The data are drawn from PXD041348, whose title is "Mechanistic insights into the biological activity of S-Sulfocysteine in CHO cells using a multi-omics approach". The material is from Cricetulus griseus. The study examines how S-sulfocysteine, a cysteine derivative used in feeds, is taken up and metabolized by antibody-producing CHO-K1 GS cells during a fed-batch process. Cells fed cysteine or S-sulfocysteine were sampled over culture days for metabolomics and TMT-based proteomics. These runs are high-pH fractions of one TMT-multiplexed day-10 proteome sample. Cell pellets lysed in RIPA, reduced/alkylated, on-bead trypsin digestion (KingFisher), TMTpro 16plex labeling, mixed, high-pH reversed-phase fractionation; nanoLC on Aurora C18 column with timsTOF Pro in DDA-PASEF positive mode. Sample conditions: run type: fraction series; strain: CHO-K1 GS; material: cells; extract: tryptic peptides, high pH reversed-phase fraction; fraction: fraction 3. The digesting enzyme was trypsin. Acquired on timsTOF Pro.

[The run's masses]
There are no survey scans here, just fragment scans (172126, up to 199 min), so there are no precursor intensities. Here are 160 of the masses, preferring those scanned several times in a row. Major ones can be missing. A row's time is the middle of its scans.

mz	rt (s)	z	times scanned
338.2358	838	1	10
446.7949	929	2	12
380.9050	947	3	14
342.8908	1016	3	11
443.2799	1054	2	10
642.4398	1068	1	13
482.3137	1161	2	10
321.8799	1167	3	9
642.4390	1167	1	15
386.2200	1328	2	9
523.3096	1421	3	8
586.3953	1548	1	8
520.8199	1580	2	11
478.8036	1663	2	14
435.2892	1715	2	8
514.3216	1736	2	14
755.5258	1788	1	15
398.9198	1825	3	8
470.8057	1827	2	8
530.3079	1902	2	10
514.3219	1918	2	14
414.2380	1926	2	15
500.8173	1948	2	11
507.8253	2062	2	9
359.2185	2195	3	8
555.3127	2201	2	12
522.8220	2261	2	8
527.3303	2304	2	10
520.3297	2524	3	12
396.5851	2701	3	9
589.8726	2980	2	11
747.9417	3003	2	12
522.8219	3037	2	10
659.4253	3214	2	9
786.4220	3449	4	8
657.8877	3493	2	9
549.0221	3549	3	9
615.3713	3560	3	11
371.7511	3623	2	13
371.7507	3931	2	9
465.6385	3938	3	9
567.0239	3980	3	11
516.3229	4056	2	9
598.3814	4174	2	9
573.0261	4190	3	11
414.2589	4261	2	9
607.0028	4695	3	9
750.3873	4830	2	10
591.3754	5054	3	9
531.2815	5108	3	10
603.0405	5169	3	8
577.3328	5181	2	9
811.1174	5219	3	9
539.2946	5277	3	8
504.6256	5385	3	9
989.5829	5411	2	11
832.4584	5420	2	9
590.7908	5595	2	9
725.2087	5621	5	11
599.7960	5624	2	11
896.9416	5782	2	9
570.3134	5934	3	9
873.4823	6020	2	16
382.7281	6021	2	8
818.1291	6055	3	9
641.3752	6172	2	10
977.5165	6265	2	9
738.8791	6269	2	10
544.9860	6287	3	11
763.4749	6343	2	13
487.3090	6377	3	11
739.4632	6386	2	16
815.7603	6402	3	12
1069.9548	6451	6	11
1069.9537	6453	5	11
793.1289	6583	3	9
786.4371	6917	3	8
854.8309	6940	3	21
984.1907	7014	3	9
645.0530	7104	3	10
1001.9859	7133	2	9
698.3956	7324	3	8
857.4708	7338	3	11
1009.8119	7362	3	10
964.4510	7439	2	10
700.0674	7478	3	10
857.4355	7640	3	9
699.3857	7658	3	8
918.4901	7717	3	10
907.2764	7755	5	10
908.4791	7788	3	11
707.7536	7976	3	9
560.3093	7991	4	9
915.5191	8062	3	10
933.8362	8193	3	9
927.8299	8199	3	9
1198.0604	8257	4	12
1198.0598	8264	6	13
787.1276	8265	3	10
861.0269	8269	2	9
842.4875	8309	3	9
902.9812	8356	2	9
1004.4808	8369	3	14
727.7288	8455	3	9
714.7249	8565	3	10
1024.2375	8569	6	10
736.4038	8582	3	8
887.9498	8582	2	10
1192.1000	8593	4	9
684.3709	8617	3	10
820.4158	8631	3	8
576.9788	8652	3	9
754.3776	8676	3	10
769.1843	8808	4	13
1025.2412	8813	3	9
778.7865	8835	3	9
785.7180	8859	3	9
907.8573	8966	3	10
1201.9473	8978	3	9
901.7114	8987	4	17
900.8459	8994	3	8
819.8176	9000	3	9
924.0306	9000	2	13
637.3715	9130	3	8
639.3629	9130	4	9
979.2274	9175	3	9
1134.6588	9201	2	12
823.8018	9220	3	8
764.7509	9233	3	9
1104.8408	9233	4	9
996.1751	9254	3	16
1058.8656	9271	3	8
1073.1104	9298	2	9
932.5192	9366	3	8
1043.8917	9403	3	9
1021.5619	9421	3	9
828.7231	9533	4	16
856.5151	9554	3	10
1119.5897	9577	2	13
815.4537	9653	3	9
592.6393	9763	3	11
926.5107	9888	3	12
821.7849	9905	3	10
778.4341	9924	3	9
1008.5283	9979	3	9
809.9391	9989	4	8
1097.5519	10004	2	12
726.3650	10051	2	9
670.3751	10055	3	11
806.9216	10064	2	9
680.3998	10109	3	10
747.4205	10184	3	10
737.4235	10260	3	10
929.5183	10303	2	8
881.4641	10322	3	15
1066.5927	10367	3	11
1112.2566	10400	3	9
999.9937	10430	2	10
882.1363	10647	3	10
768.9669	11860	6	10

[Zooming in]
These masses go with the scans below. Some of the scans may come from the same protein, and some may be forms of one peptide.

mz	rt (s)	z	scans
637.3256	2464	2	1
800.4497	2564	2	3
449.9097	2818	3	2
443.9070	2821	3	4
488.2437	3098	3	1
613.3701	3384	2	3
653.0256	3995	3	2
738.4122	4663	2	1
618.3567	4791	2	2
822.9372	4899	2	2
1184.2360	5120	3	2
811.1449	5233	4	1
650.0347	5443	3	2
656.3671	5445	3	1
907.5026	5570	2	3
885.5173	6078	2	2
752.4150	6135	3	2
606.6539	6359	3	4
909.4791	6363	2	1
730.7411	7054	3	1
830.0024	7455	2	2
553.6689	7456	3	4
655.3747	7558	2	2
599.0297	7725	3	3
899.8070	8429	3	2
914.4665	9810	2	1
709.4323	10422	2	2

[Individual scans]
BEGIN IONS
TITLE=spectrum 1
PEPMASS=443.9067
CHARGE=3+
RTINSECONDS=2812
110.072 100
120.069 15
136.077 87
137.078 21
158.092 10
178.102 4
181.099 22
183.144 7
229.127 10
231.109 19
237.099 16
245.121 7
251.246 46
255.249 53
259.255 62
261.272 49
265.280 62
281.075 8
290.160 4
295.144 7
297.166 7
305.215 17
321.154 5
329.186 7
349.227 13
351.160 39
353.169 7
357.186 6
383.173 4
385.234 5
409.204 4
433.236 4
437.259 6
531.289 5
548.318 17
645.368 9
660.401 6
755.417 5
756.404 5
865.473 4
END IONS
Possible peptides: unassigned

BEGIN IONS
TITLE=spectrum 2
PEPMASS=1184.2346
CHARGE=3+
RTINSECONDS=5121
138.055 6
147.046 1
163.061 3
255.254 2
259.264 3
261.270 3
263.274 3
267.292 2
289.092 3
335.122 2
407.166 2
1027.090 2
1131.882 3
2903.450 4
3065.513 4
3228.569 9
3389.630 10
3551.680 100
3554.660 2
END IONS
Possible peptides: unidentified

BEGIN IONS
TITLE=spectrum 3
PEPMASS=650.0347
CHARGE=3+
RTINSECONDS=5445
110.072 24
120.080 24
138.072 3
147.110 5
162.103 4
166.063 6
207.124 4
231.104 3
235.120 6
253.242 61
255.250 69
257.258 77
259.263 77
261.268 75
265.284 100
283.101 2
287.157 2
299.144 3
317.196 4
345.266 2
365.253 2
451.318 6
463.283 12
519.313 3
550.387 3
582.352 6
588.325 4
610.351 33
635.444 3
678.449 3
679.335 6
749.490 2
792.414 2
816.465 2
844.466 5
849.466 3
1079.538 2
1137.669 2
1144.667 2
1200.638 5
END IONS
Possible peptides:
1) (+304.21)-VDC(+57.02)LGTEPHLAK(+304.21) (confidence 90%)
Peak annotations: 451.318 y1, 635.444 y3, 519.313 b2, 679.335 b3, 792.414 b4, 1079.538 b7, 110.072 imm. H
Further peaks fit a co-eluting peptide: (+304.21)-SAFPHLQDAQVK(+304.21), charge 3, m/z 650.38; its peaks: 463.283 b2, 550.387 y2, 610.351 b3, 678.449 y3, 844.466 b5, 1200.638 b8

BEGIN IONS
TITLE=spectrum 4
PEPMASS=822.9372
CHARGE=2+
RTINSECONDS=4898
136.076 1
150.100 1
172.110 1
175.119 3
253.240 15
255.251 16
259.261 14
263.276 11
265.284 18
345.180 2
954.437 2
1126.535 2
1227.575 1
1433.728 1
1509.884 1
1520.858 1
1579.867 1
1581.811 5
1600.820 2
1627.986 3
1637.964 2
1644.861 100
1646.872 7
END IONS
Possible peptides:
1) (+304.21)-LTTAGAVTQC(+57.02)YR (confidence 90%)
Peak annotations: 175.119 y1, 954.437 y8, 1126.535 y10, 1227.575 y11, 1644.861 precursor, 136.076 imm. Y

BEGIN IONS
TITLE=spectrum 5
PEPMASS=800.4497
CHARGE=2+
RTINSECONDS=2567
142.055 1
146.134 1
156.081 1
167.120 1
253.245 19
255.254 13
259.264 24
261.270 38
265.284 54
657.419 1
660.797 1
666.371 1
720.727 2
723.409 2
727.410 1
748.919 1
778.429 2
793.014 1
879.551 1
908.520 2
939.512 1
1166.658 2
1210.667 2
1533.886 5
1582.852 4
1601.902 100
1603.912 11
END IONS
Possible peptides: unknown

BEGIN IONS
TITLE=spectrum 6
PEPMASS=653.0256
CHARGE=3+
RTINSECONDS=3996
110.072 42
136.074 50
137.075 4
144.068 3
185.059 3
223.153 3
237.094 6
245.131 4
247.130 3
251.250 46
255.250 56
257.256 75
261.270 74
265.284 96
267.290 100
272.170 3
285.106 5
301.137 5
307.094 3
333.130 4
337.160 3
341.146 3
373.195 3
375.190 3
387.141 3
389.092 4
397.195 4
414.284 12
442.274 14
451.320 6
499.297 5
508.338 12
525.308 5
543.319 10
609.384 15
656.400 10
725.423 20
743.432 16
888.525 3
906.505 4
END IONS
Possible peptides:
1) (+304.21)-HTLSYVDNNTGK(+304.21) (confidence 99%)
Peak annotations: 451.320 y1, 508.338 y2, 609.384 y3, 442.274 b1, 543.319 b2, 656.400 b3, 743.432 b4, 906.505 b5, 525.308 b2-H2O, 725.423 b4-H2O, 414.284 a1, 110.072 imm. H, 136.074 imm. Y

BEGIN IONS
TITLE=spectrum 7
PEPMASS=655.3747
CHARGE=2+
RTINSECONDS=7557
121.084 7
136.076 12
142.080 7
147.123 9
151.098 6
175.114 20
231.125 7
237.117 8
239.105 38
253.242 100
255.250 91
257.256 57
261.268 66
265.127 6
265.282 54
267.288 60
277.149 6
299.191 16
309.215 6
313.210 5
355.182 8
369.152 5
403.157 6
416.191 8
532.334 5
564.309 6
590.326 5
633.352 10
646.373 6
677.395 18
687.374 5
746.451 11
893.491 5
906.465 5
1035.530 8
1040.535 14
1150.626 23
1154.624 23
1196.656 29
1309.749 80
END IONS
Possible peptides:
1) (+304.21)-VNDLIEFR (confidence 90%)
Peak annotations: 564.309 y4, 677.395 y5, 906.465 y7, 633.352 b3, 646.373 precursor-H2O++

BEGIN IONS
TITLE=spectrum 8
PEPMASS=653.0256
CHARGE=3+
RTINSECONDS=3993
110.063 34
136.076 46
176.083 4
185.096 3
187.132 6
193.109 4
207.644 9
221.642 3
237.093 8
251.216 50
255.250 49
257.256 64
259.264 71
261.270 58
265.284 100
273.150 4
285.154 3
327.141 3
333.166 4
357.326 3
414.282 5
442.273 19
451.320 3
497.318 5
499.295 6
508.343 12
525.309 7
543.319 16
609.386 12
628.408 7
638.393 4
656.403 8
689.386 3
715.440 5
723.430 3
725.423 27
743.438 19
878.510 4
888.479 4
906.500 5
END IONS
The same precursor as scan 6 and at about the same time. Shared peaks include scan 6's b1, b2, b3, b4, b5, y1, y2 and y3.
Possible peptides:
1) (+304.21)-HTLSYVDNNTGK(+304.21) (confidence 99%)
Peak annotations: 451.320 y1, 508.343 y2, 609.386 y3, 723.430 y4, 442.273 b1, 221.642 b1++, 543.319 b2, 656.403 b3, 743.438 b4, 906.500 b5, 525.309 b2-H2O, 638.393 b3-H2O, 725.423 b4-H2O, 888.479 b5-H2O, 414.282 a1, 628.408 a3, 715.440 a4, 878.510 a5, 136.076 imm. Y

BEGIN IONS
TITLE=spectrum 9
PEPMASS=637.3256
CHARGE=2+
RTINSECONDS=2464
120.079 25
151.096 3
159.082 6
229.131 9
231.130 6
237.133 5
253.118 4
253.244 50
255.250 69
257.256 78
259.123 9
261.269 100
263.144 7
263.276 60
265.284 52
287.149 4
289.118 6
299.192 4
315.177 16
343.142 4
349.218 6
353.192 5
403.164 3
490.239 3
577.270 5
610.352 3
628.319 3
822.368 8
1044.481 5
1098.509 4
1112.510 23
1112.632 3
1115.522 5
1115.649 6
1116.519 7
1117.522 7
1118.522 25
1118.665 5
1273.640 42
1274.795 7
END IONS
Possible peptides:
1) (+304.21)-FSASSGGGGSR (confidence 90%)
Peak annotations: 490.239 y6, 577.270 y7, 822.368 y10, 610.352 b3, 628.319 precursor-H2O++, 1273.640 precursor, 120.079 imm. F

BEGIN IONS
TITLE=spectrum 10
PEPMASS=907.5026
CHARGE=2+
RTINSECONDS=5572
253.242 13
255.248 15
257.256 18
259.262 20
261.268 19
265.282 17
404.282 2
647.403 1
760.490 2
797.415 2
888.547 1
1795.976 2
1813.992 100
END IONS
Possible peptides:
1) (+304.21)-VGSVLQEGC(+57.02)EK(+304.21) (confidence 90%)
Peak annotations: 797.415 y4, 404.282 b1, 647.403 b4, 760.490 b5, 888.547 b6, 1813.992 precursor

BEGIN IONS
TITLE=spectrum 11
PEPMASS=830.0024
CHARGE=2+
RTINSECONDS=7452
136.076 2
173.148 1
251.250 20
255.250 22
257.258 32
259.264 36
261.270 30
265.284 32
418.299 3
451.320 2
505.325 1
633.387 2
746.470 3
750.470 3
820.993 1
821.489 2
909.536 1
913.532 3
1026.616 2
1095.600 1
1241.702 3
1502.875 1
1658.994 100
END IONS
Possible peptides:
1) (+304.21)-ISQLYGELK(+304.21) (confidence 90%)
Peak annotations: 451.320 y1, 750.470 y4, 913.532 y5, 1026.616 y6, 1241.702 y8, 418.299 b1, 505.325 b2, 633.387 b3, 746.470 b4, 909.536 b5, 1095.600 b7, 820.993 precursor-H2O++, 821.489 precursor-NH3++, 1658.994 precursor, 136.076 imm. Y

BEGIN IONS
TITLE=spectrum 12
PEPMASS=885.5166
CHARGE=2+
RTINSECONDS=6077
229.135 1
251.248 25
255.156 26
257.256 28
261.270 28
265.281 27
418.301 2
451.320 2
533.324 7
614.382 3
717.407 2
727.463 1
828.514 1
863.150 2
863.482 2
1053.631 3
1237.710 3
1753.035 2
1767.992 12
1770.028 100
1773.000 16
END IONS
Possible peptides:
1) (+304.21)-LDPSPQTIYK(+304.21) (confidence 90%)
Peak annotations: 451.320 y1, 614.382 y2, 727.463 y3, 828.514 y4, 1053.631 y6, 1237.710 y8, 418.301 b1, 533.324 b2, 717.407 b4, 1770.028 precursor

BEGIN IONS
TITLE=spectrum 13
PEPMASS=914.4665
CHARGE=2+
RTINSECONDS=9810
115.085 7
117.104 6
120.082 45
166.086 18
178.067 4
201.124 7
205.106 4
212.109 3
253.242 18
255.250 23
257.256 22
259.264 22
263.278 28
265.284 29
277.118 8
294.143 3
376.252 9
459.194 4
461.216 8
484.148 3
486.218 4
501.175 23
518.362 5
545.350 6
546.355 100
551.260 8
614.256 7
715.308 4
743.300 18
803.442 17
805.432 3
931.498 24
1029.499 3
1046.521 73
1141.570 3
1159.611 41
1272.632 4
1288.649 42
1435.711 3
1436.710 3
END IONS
Possible peptides:
1) (+304.21)-AGLPC(+57.02)QDLEFVQF (confidence 99%)
Peak annotations: 166.086 y1, 294.143 y2, 376.252 b1, 546.355 b3, 803.442 b5, 931.498 b6, 1046.521 b7, 1159.611 b8, 1288.649 b9, 1435.711 b10, 277.118 y2-NH3, 1029.499 b7-NH3, 518.362 a3, 486.218 internal-QDLE, 501.175 internal-PC(+57.02)QD, 614.256 internal-PC(+57.02)QDL, 743.300 internal-PC(+57.02)QDLE, 120.082 imm. F, 1436.710 b10 isotope

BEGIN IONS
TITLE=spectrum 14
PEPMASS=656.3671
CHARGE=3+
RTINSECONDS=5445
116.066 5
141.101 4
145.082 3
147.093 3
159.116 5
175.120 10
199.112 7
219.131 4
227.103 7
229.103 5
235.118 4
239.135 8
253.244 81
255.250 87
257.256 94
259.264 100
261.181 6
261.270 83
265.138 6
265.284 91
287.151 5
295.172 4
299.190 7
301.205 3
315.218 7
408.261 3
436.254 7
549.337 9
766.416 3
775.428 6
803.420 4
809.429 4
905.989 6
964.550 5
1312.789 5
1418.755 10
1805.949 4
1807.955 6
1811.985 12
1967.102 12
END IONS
Possible peptides:
1) (+304.21)-MLPEIDQNK(+304.21)DR (confidence 90%)
Peak annotations: 175.120 y1, 964.550 y5, 1418.755 y9, 766.416 y10++, 436.254 b1, 549.337 b2, 775.428 b4, 408.261 a1

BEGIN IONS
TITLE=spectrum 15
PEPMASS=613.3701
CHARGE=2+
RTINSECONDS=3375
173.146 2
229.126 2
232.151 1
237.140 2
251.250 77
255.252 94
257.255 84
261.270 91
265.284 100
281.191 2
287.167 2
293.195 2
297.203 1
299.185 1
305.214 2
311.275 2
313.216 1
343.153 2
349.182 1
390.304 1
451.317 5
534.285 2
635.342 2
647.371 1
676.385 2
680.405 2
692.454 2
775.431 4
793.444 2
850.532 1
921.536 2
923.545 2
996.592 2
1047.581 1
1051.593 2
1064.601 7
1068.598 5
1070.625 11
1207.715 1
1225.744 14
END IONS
Possible peptides: unidentified

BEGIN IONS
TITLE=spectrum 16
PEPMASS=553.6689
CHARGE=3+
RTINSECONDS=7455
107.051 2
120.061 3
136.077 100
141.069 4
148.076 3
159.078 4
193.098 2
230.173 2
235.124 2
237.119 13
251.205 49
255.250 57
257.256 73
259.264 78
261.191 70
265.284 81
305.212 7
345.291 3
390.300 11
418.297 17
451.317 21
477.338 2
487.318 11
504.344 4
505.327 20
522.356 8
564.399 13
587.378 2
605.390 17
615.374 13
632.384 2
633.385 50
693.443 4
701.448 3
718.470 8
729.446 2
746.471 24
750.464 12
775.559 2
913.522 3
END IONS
The same neutral mass as scan 11, in a different charge state and at about the same time. Recurring here: that scan's b1, b2, b3, b4, y1, y4 and y5.
Possible peptides:
1) (+304.21)-ISQLYGELK(+304.21) (confidence 99%)
Peak annotations: 451.317 y1, 564.399 y2, 693.443 y3, 750.464 y4, 913.522 y5, 418.297 b1, 505.327 b2, 633.385 b3, 746.471 b4, 487.318 b2-H2O, 615.374 b3-H2O, 729.446 b4-NH3, 390.300 a1, 605.390 a3, 718.470 a4, 136.077 imm. Y, 305.212 intact tag

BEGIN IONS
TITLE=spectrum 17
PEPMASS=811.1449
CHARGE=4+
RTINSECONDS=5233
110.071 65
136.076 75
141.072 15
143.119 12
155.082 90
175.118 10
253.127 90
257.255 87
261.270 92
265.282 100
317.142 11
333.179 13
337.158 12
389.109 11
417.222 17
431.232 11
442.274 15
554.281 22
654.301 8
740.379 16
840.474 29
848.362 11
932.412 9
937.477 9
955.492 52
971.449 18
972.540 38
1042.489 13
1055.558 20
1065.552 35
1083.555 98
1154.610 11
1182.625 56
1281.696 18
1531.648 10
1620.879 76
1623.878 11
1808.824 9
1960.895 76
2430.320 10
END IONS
Possible peptides:
1) (+304.21)-HVNGQDQVVPGLYAC(+57.02)GEAAC(+57.02)ASVHGANR (confidence 90%)
Peak annotations: 175.118 y1, 417.222 y4, 554.281 y5, 740.379 y7, 971.449 y9, 1042.489 y10, 932.412 y18++, 1960.895 y19, 654.301 y19+++, 442.274 b1, 840.474 b5, 955.492 b6, 1083.555 b7, 1182.625 b8, 1281.696 b9, 937.477 b6-H2O, 1065.552 b7-H2O, 1055.558 a7, 155.082 internal-PG, 431.232 internal-PGLY, 110.071 imm. H, 136.076 imm. Y

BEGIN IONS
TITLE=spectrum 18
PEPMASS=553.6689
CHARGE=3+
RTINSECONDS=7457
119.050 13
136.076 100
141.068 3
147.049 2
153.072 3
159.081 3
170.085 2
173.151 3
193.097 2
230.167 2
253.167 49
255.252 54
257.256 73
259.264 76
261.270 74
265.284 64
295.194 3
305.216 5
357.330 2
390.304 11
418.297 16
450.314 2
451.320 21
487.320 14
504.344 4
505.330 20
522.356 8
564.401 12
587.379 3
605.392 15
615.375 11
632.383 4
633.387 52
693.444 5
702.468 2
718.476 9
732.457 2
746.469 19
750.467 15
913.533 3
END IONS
The same precursor as scan 16 and at about the same time. Recurring here: scan 16's b2, b3, b4, y1, y2, y3, y4 and y5.
Possible peptides:
1) (+304.21)-ISQLYGELK(+304.21) (confidence 99%)
Peak annotations: 451.320 y1, 564.401 y2, 693.444 y3, 750.467 y4, 913.533 y5, 418.297 b1, 505.330 b2, 633.387 b3, 746.469 b4, 732.457 y4-H2O, 487.320 b2-H2O, 615.375 b3-H2O, 390.304 a1, 605.392 a3, 718.476 a4, 136.076 imm. Y, 305.216 intact tag

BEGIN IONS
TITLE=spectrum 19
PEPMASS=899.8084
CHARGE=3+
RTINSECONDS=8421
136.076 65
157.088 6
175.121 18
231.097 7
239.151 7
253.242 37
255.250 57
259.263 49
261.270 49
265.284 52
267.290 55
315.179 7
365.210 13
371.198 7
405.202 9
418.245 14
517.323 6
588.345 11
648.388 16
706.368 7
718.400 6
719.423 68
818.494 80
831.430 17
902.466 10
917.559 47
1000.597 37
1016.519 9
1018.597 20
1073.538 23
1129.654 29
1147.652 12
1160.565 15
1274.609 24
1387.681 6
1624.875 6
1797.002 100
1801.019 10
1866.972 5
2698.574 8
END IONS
Possible peptides:
1) (+304.21)-LTEAVVTEYLNSGNANEAVSGVR (confidence 99%)
Peak annotations: 175.121 y1, 418.245 y4, 588.345 y6, 831.430 y8, 902.466 y9, 1016.519 y10, 1073.538 y11, 1160.565 y12, 1274.609 y13, 1387.681 y14, 648.388 b3, 719.423 b4, 818.494 b5, 917.559 b6, 1018.597 b7, 1147.652 b8, 1624.875 b12, 1866.972 b15, 1000.597 b7-H2O, 1129.654 b8-H2O, 231.097 internal-TE, 136.076 imm. Y

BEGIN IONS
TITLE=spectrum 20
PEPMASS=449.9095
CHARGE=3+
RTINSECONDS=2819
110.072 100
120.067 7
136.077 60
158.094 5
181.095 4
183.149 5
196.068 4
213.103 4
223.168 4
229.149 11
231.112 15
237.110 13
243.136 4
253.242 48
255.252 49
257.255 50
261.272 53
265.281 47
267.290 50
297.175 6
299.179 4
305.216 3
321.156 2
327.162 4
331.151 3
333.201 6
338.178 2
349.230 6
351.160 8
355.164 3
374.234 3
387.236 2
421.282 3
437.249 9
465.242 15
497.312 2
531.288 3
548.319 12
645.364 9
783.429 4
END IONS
Possible peptides:
1) (+304.21)-C(+57.02)HTPPLYR (confidence 95%)
Peak annotations: 338.178 y2, 548.319 y4, 645.364 y5, 465.242 b1, 158.094 y1-NH3, 321.156 y2-NH3, 531.288 y4-NH3, 437.249 a1, 110.072 imm. H, 136.077 imm. Y, 305.216 intact tag

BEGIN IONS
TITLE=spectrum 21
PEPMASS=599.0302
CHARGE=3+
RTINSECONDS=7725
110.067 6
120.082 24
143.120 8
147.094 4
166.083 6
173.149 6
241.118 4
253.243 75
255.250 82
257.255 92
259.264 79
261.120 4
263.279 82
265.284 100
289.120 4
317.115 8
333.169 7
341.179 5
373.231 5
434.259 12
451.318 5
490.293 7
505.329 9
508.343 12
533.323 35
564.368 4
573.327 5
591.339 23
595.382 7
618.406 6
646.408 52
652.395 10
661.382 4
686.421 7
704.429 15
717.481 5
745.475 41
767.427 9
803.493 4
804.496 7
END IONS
Possible peptides:
1) (+304.21)-EVLVLGLDGSGK(+304.21) (confidence 99%)
Peak annotations: 451.318 y1, 508.343 y2, 595.382 y3, 652.395 y4, 767.427 y5, 434.259 b1, 533.323 b2, 646.408 b3, 745.475 b4, 505.329 a2, 618.406 a3, 717.481 a4

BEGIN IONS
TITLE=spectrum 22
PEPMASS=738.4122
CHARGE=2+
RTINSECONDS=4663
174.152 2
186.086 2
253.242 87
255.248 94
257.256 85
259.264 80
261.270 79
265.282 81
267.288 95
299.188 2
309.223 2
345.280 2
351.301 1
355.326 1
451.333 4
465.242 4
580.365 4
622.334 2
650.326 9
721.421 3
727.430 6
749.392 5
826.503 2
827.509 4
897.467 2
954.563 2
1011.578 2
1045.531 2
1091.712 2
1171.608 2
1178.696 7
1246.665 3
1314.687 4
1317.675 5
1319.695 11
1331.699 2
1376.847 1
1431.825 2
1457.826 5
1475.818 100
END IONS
Possible peptides:
1) (+304.21)-C(+57.02)GQVFEK(+304.21) (confidence 75%)
Peak annotations: 580.365 y2, 727.430 y3, 826.503 y4, 954.563 y5, 1011.578 y6, 465.242 b1, 650.326 b3, 749.392 b4, 622.334 a3, 1475.818 precursor

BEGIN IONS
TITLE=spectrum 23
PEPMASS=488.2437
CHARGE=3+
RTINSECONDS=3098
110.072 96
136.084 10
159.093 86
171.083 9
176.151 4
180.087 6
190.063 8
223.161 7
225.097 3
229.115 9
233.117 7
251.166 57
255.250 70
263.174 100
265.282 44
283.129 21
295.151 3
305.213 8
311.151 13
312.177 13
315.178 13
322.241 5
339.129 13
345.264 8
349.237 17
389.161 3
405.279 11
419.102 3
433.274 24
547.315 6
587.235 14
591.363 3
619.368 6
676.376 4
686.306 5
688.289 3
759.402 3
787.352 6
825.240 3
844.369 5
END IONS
Possible peptides:
1) (+304.21)-QWGTVC(+57.02)DHR (confidence 99%)
Peak annotations: 312.177 y2, 587.235 y4, 686.306 y5, 787.352 y6, 844.369 y7, 433.274 b1, 676.376 b3, 295.151 y2-NH3, 759.402 b4-H2O, 405.279 a1, 591.363 a2, 110.072 imm. H, 159.093 imm. W, 305.213 intact tag

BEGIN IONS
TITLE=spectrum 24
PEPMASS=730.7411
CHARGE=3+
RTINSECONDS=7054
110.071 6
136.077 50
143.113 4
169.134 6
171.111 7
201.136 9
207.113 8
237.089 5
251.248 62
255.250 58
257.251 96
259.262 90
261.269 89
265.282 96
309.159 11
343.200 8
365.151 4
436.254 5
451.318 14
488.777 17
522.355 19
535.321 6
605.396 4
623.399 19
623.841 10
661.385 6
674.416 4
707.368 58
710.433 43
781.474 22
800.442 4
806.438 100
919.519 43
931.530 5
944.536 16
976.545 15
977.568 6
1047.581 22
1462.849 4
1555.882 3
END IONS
Possible peptides:
1) (+304.21)-MVGDVIGAQAYASTAK(+304.21) (confidence 99%)
Peak annotations: 451.318 y1, 522.355 y2, 623.399 y3, 710.433 y4, 781.474 y5, 944.536 y6, 436.254 b1, 535.321 b2, 707.368 b4, 806.438 b5, 919.519 b6, 976.545 b7, 1047.581 b8, 605.396 y3-H2O, 171.111 internal-IG, 136.077 imm. Y

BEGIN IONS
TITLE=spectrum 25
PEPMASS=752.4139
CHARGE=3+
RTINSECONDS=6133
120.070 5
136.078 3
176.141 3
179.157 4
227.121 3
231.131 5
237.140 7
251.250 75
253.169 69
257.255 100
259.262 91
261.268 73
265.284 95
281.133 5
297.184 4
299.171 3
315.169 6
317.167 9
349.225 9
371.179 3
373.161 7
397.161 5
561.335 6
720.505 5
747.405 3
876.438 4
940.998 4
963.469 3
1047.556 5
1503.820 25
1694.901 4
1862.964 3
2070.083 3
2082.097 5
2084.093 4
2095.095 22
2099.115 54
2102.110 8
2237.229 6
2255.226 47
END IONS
Possible peptides:
1) (+304.21)-ANAGEESVMNLDK(+304.21)LR (confidence 90%)
Peak annotations: 720.505 y3, 1694.901 y12, 561.335 b3, 747.405 b5, 876.438 b6, 963.469 b7, 1862.964 y14-NH3, 2255.226 precursor

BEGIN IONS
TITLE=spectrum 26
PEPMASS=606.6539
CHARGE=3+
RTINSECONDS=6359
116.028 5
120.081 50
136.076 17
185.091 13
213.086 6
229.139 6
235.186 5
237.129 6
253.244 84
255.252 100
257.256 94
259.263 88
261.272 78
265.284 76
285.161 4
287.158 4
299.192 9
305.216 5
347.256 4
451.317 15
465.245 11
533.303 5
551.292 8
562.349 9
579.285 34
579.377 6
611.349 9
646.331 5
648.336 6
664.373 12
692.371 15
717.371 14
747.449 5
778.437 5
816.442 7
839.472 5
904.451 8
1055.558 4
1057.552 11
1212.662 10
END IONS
Possible peptides:
1) (+304.21)-C(+57.02)NIPDMGFQK(+304.21) (confidence 99%)
Peak annotations: 451.317 y1, 579.377 y2, 465.245 b1, 579.285 b2, 692.371 b3, 904.451 b5, 562.349 y2-NH3, 551.292 a2, 664.373 a3, 120.081 imm. F, 305.216 intact tag

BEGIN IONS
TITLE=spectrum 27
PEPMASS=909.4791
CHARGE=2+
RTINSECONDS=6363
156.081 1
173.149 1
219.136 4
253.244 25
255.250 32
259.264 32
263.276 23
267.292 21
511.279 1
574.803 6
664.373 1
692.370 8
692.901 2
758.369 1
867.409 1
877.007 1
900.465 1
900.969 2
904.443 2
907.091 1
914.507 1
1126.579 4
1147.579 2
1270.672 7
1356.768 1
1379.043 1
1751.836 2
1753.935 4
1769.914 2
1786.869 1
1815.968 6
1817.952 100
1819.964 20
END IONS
Possible peptides:
1) (+304.21)-C(+57.02)NIPDMGFQK(+304.21) (confidence 60%)
Peak annotations: 914.507 y5, 1126.579 y7, 692.370 b3, 904.443 b5, 664.373 a3, 900.465 precursor-H2O++, 900.969 precursor-NH3++, 1817.952 precursor

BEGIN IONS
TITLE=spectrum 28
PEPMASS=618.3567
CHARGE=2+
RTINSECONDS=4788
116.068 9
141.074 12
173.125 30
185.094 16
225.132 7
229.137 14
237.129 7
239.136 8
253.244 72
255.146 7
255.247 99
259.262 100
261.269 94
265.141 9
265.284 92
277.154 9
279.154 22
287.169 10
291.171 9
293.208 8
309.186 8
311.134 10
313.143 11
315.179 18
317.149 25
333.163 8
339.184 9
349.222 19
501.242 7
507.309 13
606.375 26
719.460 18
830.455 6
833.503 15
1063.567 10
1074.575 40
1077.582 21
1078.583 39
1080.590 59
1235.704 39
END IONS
Possible peptides:
1) (+304.21)-TTVINMPR (confidence 90%)
Peak annotations: 830.455 y7, 507.309 b2, 606.375 b3, 719.460 b4, 833.503 b5, 255.146 y2-NH3, 1235.704 precursor

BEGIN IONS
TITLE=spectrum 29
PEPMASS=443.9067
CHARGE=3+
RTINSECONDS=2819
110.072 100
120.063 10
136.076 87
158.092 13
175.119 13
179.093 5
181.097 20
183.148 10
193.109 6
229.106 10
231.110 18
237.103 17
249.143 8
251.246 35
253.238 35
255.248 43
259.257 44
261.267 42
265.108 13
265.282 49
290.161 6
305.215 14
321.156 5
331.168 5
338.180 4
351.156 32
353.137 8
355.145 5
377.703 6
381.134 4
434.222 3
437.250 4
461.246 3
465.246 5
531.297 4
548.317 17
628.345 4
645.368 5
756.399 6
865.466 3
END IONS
Relative to scan 20, the neutral mass is about 18.01 Da lighter. Shared peaks include that scan's b1, y2, y4 and y5.
Possible peptides:
1) (+304.21)-C(+57.02)HT(-18.01)PPLYR (confidence 75%)
Peak annotations: 175.119 y1, 338.180 y2, 548.317 y4, 645.368 y5, 865.466 y7, 465.246 b1, 158.092 y1-NH3, 321.156 y2-NH3, 531.297 y4-NH3, 628.345 y5-NH3, 437.250 a1, 110.072 imm. H, 136.076 imm. Y, 305.215 intact tag

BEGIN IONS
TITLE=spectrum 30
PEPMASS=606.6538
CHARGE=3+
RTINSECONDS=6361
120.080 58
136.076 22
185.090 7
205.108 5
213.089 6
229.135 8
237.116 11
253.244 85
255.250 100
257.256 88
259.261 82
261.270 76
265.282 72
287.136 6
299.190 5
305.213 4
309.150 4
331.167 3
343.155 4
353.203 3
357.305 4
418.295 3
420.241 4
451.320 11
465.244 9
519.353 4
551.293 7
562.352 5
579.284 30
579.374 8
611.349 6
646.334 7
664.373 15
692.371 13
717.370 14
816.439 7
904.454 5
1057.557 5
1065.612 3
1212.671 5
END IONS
Same precursor as scan 26 and at about the same time. Shared peaks include that scan's b1, b2, b3, b5, y1 and y2.
Possible peptides:
1) (+304.21)-C(+57.02)NIPDMGFQK(+304.21) (confidence 99%)
Peak annotations: 451.320 y1, 579.374 y2, 465.244 b1, 579.284 b2, 692.371 b3, 904.454 b5, 562.352 y2-NH3, 551.293 a2, 664.373 a3, 120.080 imm. F, 305.213 intact tag

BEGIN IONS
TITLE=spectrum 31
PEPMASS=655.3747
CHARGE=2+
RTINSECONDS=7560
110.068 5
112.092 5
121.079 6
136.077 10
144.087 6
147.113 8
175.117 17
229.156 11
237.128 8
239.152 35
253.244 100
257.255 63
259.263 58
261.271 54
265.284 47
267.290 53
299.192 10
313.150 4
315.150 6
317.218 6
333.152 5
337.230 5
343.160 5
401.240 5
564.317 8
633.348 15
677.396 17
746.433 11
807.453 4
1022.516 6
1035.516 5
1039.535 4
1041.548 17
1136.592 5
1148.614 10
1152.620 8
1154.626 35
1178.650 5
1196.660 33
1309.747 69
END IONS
Same precursor as scan 7 and at about the same time. Recurring here: scan 7's b3, y4 and y5.
Possible peptides:
1) (+304.21)-VNDLIEFR (confidence 90%)
Peak annotations: 175.117 y1, 564.317 y4, 677.396 y5, 633.348 b3, 746.433 b4

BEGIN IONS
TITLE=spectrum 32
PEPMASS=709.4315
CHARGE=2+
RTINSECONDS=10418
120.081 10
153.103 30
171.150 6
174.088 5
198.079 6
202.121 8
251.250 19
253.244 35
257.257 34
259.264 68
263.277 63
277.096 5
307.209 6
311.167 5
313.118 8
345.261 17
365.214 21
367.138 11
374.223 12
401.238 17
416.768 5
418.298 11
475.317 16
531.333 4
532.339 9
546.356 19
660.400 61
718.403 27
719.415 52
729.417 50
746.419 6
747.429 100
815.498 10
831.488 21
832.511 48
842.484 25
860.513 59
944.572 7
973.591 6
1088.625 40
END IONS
Possible peptides:
1) (+304.21)-LGANSLLDLVV (confidence 99%)
Peak annotations: 418.298 b1, 475.317 b2, 546.356 b3, 660.400 b4, 747.429 b5, 860.513 b6, 973.591 b7, 1088.625 b8, 729.417 b5-H2O

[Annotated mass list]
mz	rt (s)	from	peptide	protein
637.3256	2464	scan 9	(+304.21)-FSASSGGGGSR	Eif4g2
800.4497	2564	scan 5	unlabelled	-
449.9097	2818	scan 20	(+304.21)-C(+57.02)HTPPLYR	60S ribosomal protein L18a (A0A061IJV0)
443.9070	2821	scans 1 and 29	(+304.21)-C(+57.02)HT(-18.01)PPLYR (uncertain)	60S ribosomal protein L18a (A0A061IJV0), if the peptide is right
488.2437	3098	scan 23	(+304.21)-QWGTVC(+57.02)DHR	Loxl4
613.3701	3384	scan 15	unlabelled	-
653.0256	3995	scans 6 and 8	(+304.21)-HTLSYVDNNTGK(+304.21)	Sdha
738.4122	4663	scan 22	(+304.21)-C(+57.02)GQVFEK(+304.21) (uncertain)	60S ribosomal protein L18a (A0A061IJV0), if the peptide is right
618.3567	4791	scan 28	(+304.21)-TTVINMPR	Interferon-induced transmembrane protein 2 (A0A061IAK0)
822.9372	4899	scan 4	(+304.21)-LTTAGAVTQC(+57.02)YR	60S ribosomal protein L18a (A0A061IJV0)
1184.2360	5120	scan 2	unlabelled	-
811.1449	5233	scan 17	(+304.21)-HVNGQDQVVPGLYAC(+57.02)GEAAC(+57.02)ASVHGANR	Sdha
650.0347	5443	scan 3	(+304.21)-VDC(+57.02)LGTEPHLAK(+304.21)	Loxl4
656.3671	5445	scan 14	(+304.21)-MLPEIDQNK(+304.21)DR	Eif4g2
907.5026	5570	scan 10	(+304.21)-VGSVLQEGC(+57.02)EK(+304.21)	Sdha
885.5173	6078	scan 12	(+304.21)-LDPSPQTIYK(+304.21)	Eif4g2
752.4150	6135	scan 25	(+304.21)-ANAGEESVMNLDK(+304.21)LR	Sdha
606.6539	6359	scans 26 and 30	(+304.21)-C(+57.02)NIPDMGFQK(+304.21)	Loxl4
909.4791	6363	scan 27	(+304.21)-C(+57.02)NIPDMGFQK(+304.21) (uncertain)	Loxl4, if the peptide is right
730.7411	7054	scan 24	(+304.21)-MVGDVIGAQAYASTAK(+304.21)	Interferon-induced transmembrane protein 2 (A0A061IAK0)
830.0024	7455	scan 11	(+304.21)-ISQLYGELK(+304.21)	Sdha
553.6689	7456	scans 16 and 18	(+304.21)-ISQLYGELK(+304.21)	Sdha
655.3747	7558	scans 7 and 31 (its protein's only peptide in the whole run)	(+304.21)-VNDLIEFR	Dynein, axonemal, heavy chain 5 (A0A8C2LD25) (rests on one peptide)
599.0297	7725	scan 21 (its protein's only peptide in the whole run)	(+304.21)-EVLVLGLDGSGK(+304.21)	Arl10 (rests on one peptide)
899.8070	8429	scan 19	(+304.21)-LTEAVVTEYLNSGNANEAVSGVR	Eif4g2
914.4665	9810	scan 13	(+304.21)-AGLPC(+57.02)QDLEFVQF	Sdha
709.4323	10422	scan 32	(+304.21)-LGANSLLDLVV	Sdha

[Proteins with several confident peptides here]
- Scans 3, 23, 26 and 30: 3 peptides of Lysyl oxidase homolog 4 (Loxl4, A0A9J7FPG9). These scans cover residues 250-261, 333-341 and 412-421 of its 758 residues. Scan 27 may belong here too.
- Scans 4 and 20: 2 peptides of 60S ribosomal protein L18a (H671_1g2638, A0A061IJV0). These scans cover residues 40-47 and 118-129 of its 194 residues. Scans 22 and 29 may belong here too.
- Scans 6, 8, 10, 11, 13, 16, 17, 18, 25 and 32: 7 peptides of Succinate dehydrogenase [ubiquinone] flavoprotein subunit, mitochondrial (Sdha, A0A3L7I877). These scans cover residues 283-295, 424-462, 486-500, 528-547 and 625-636 of its 664 residues.
- Scans 9, 12, 14 and 19: 4 peptides of Eukaryotic translation initiation factor 4 gamma 2 (Eif4g2, A0A9J7FQD8). These scans cover residues 49-59, 582-604, 739-749 and 778-787 of its 942 residues.
- Scans 24 and 28: 2 peptides of Interferon-induced transmembrane protein 2 (H671_3g10396, A0A061IAK0). These scans cover residues 78-85 and 124-139 of its 180 residues.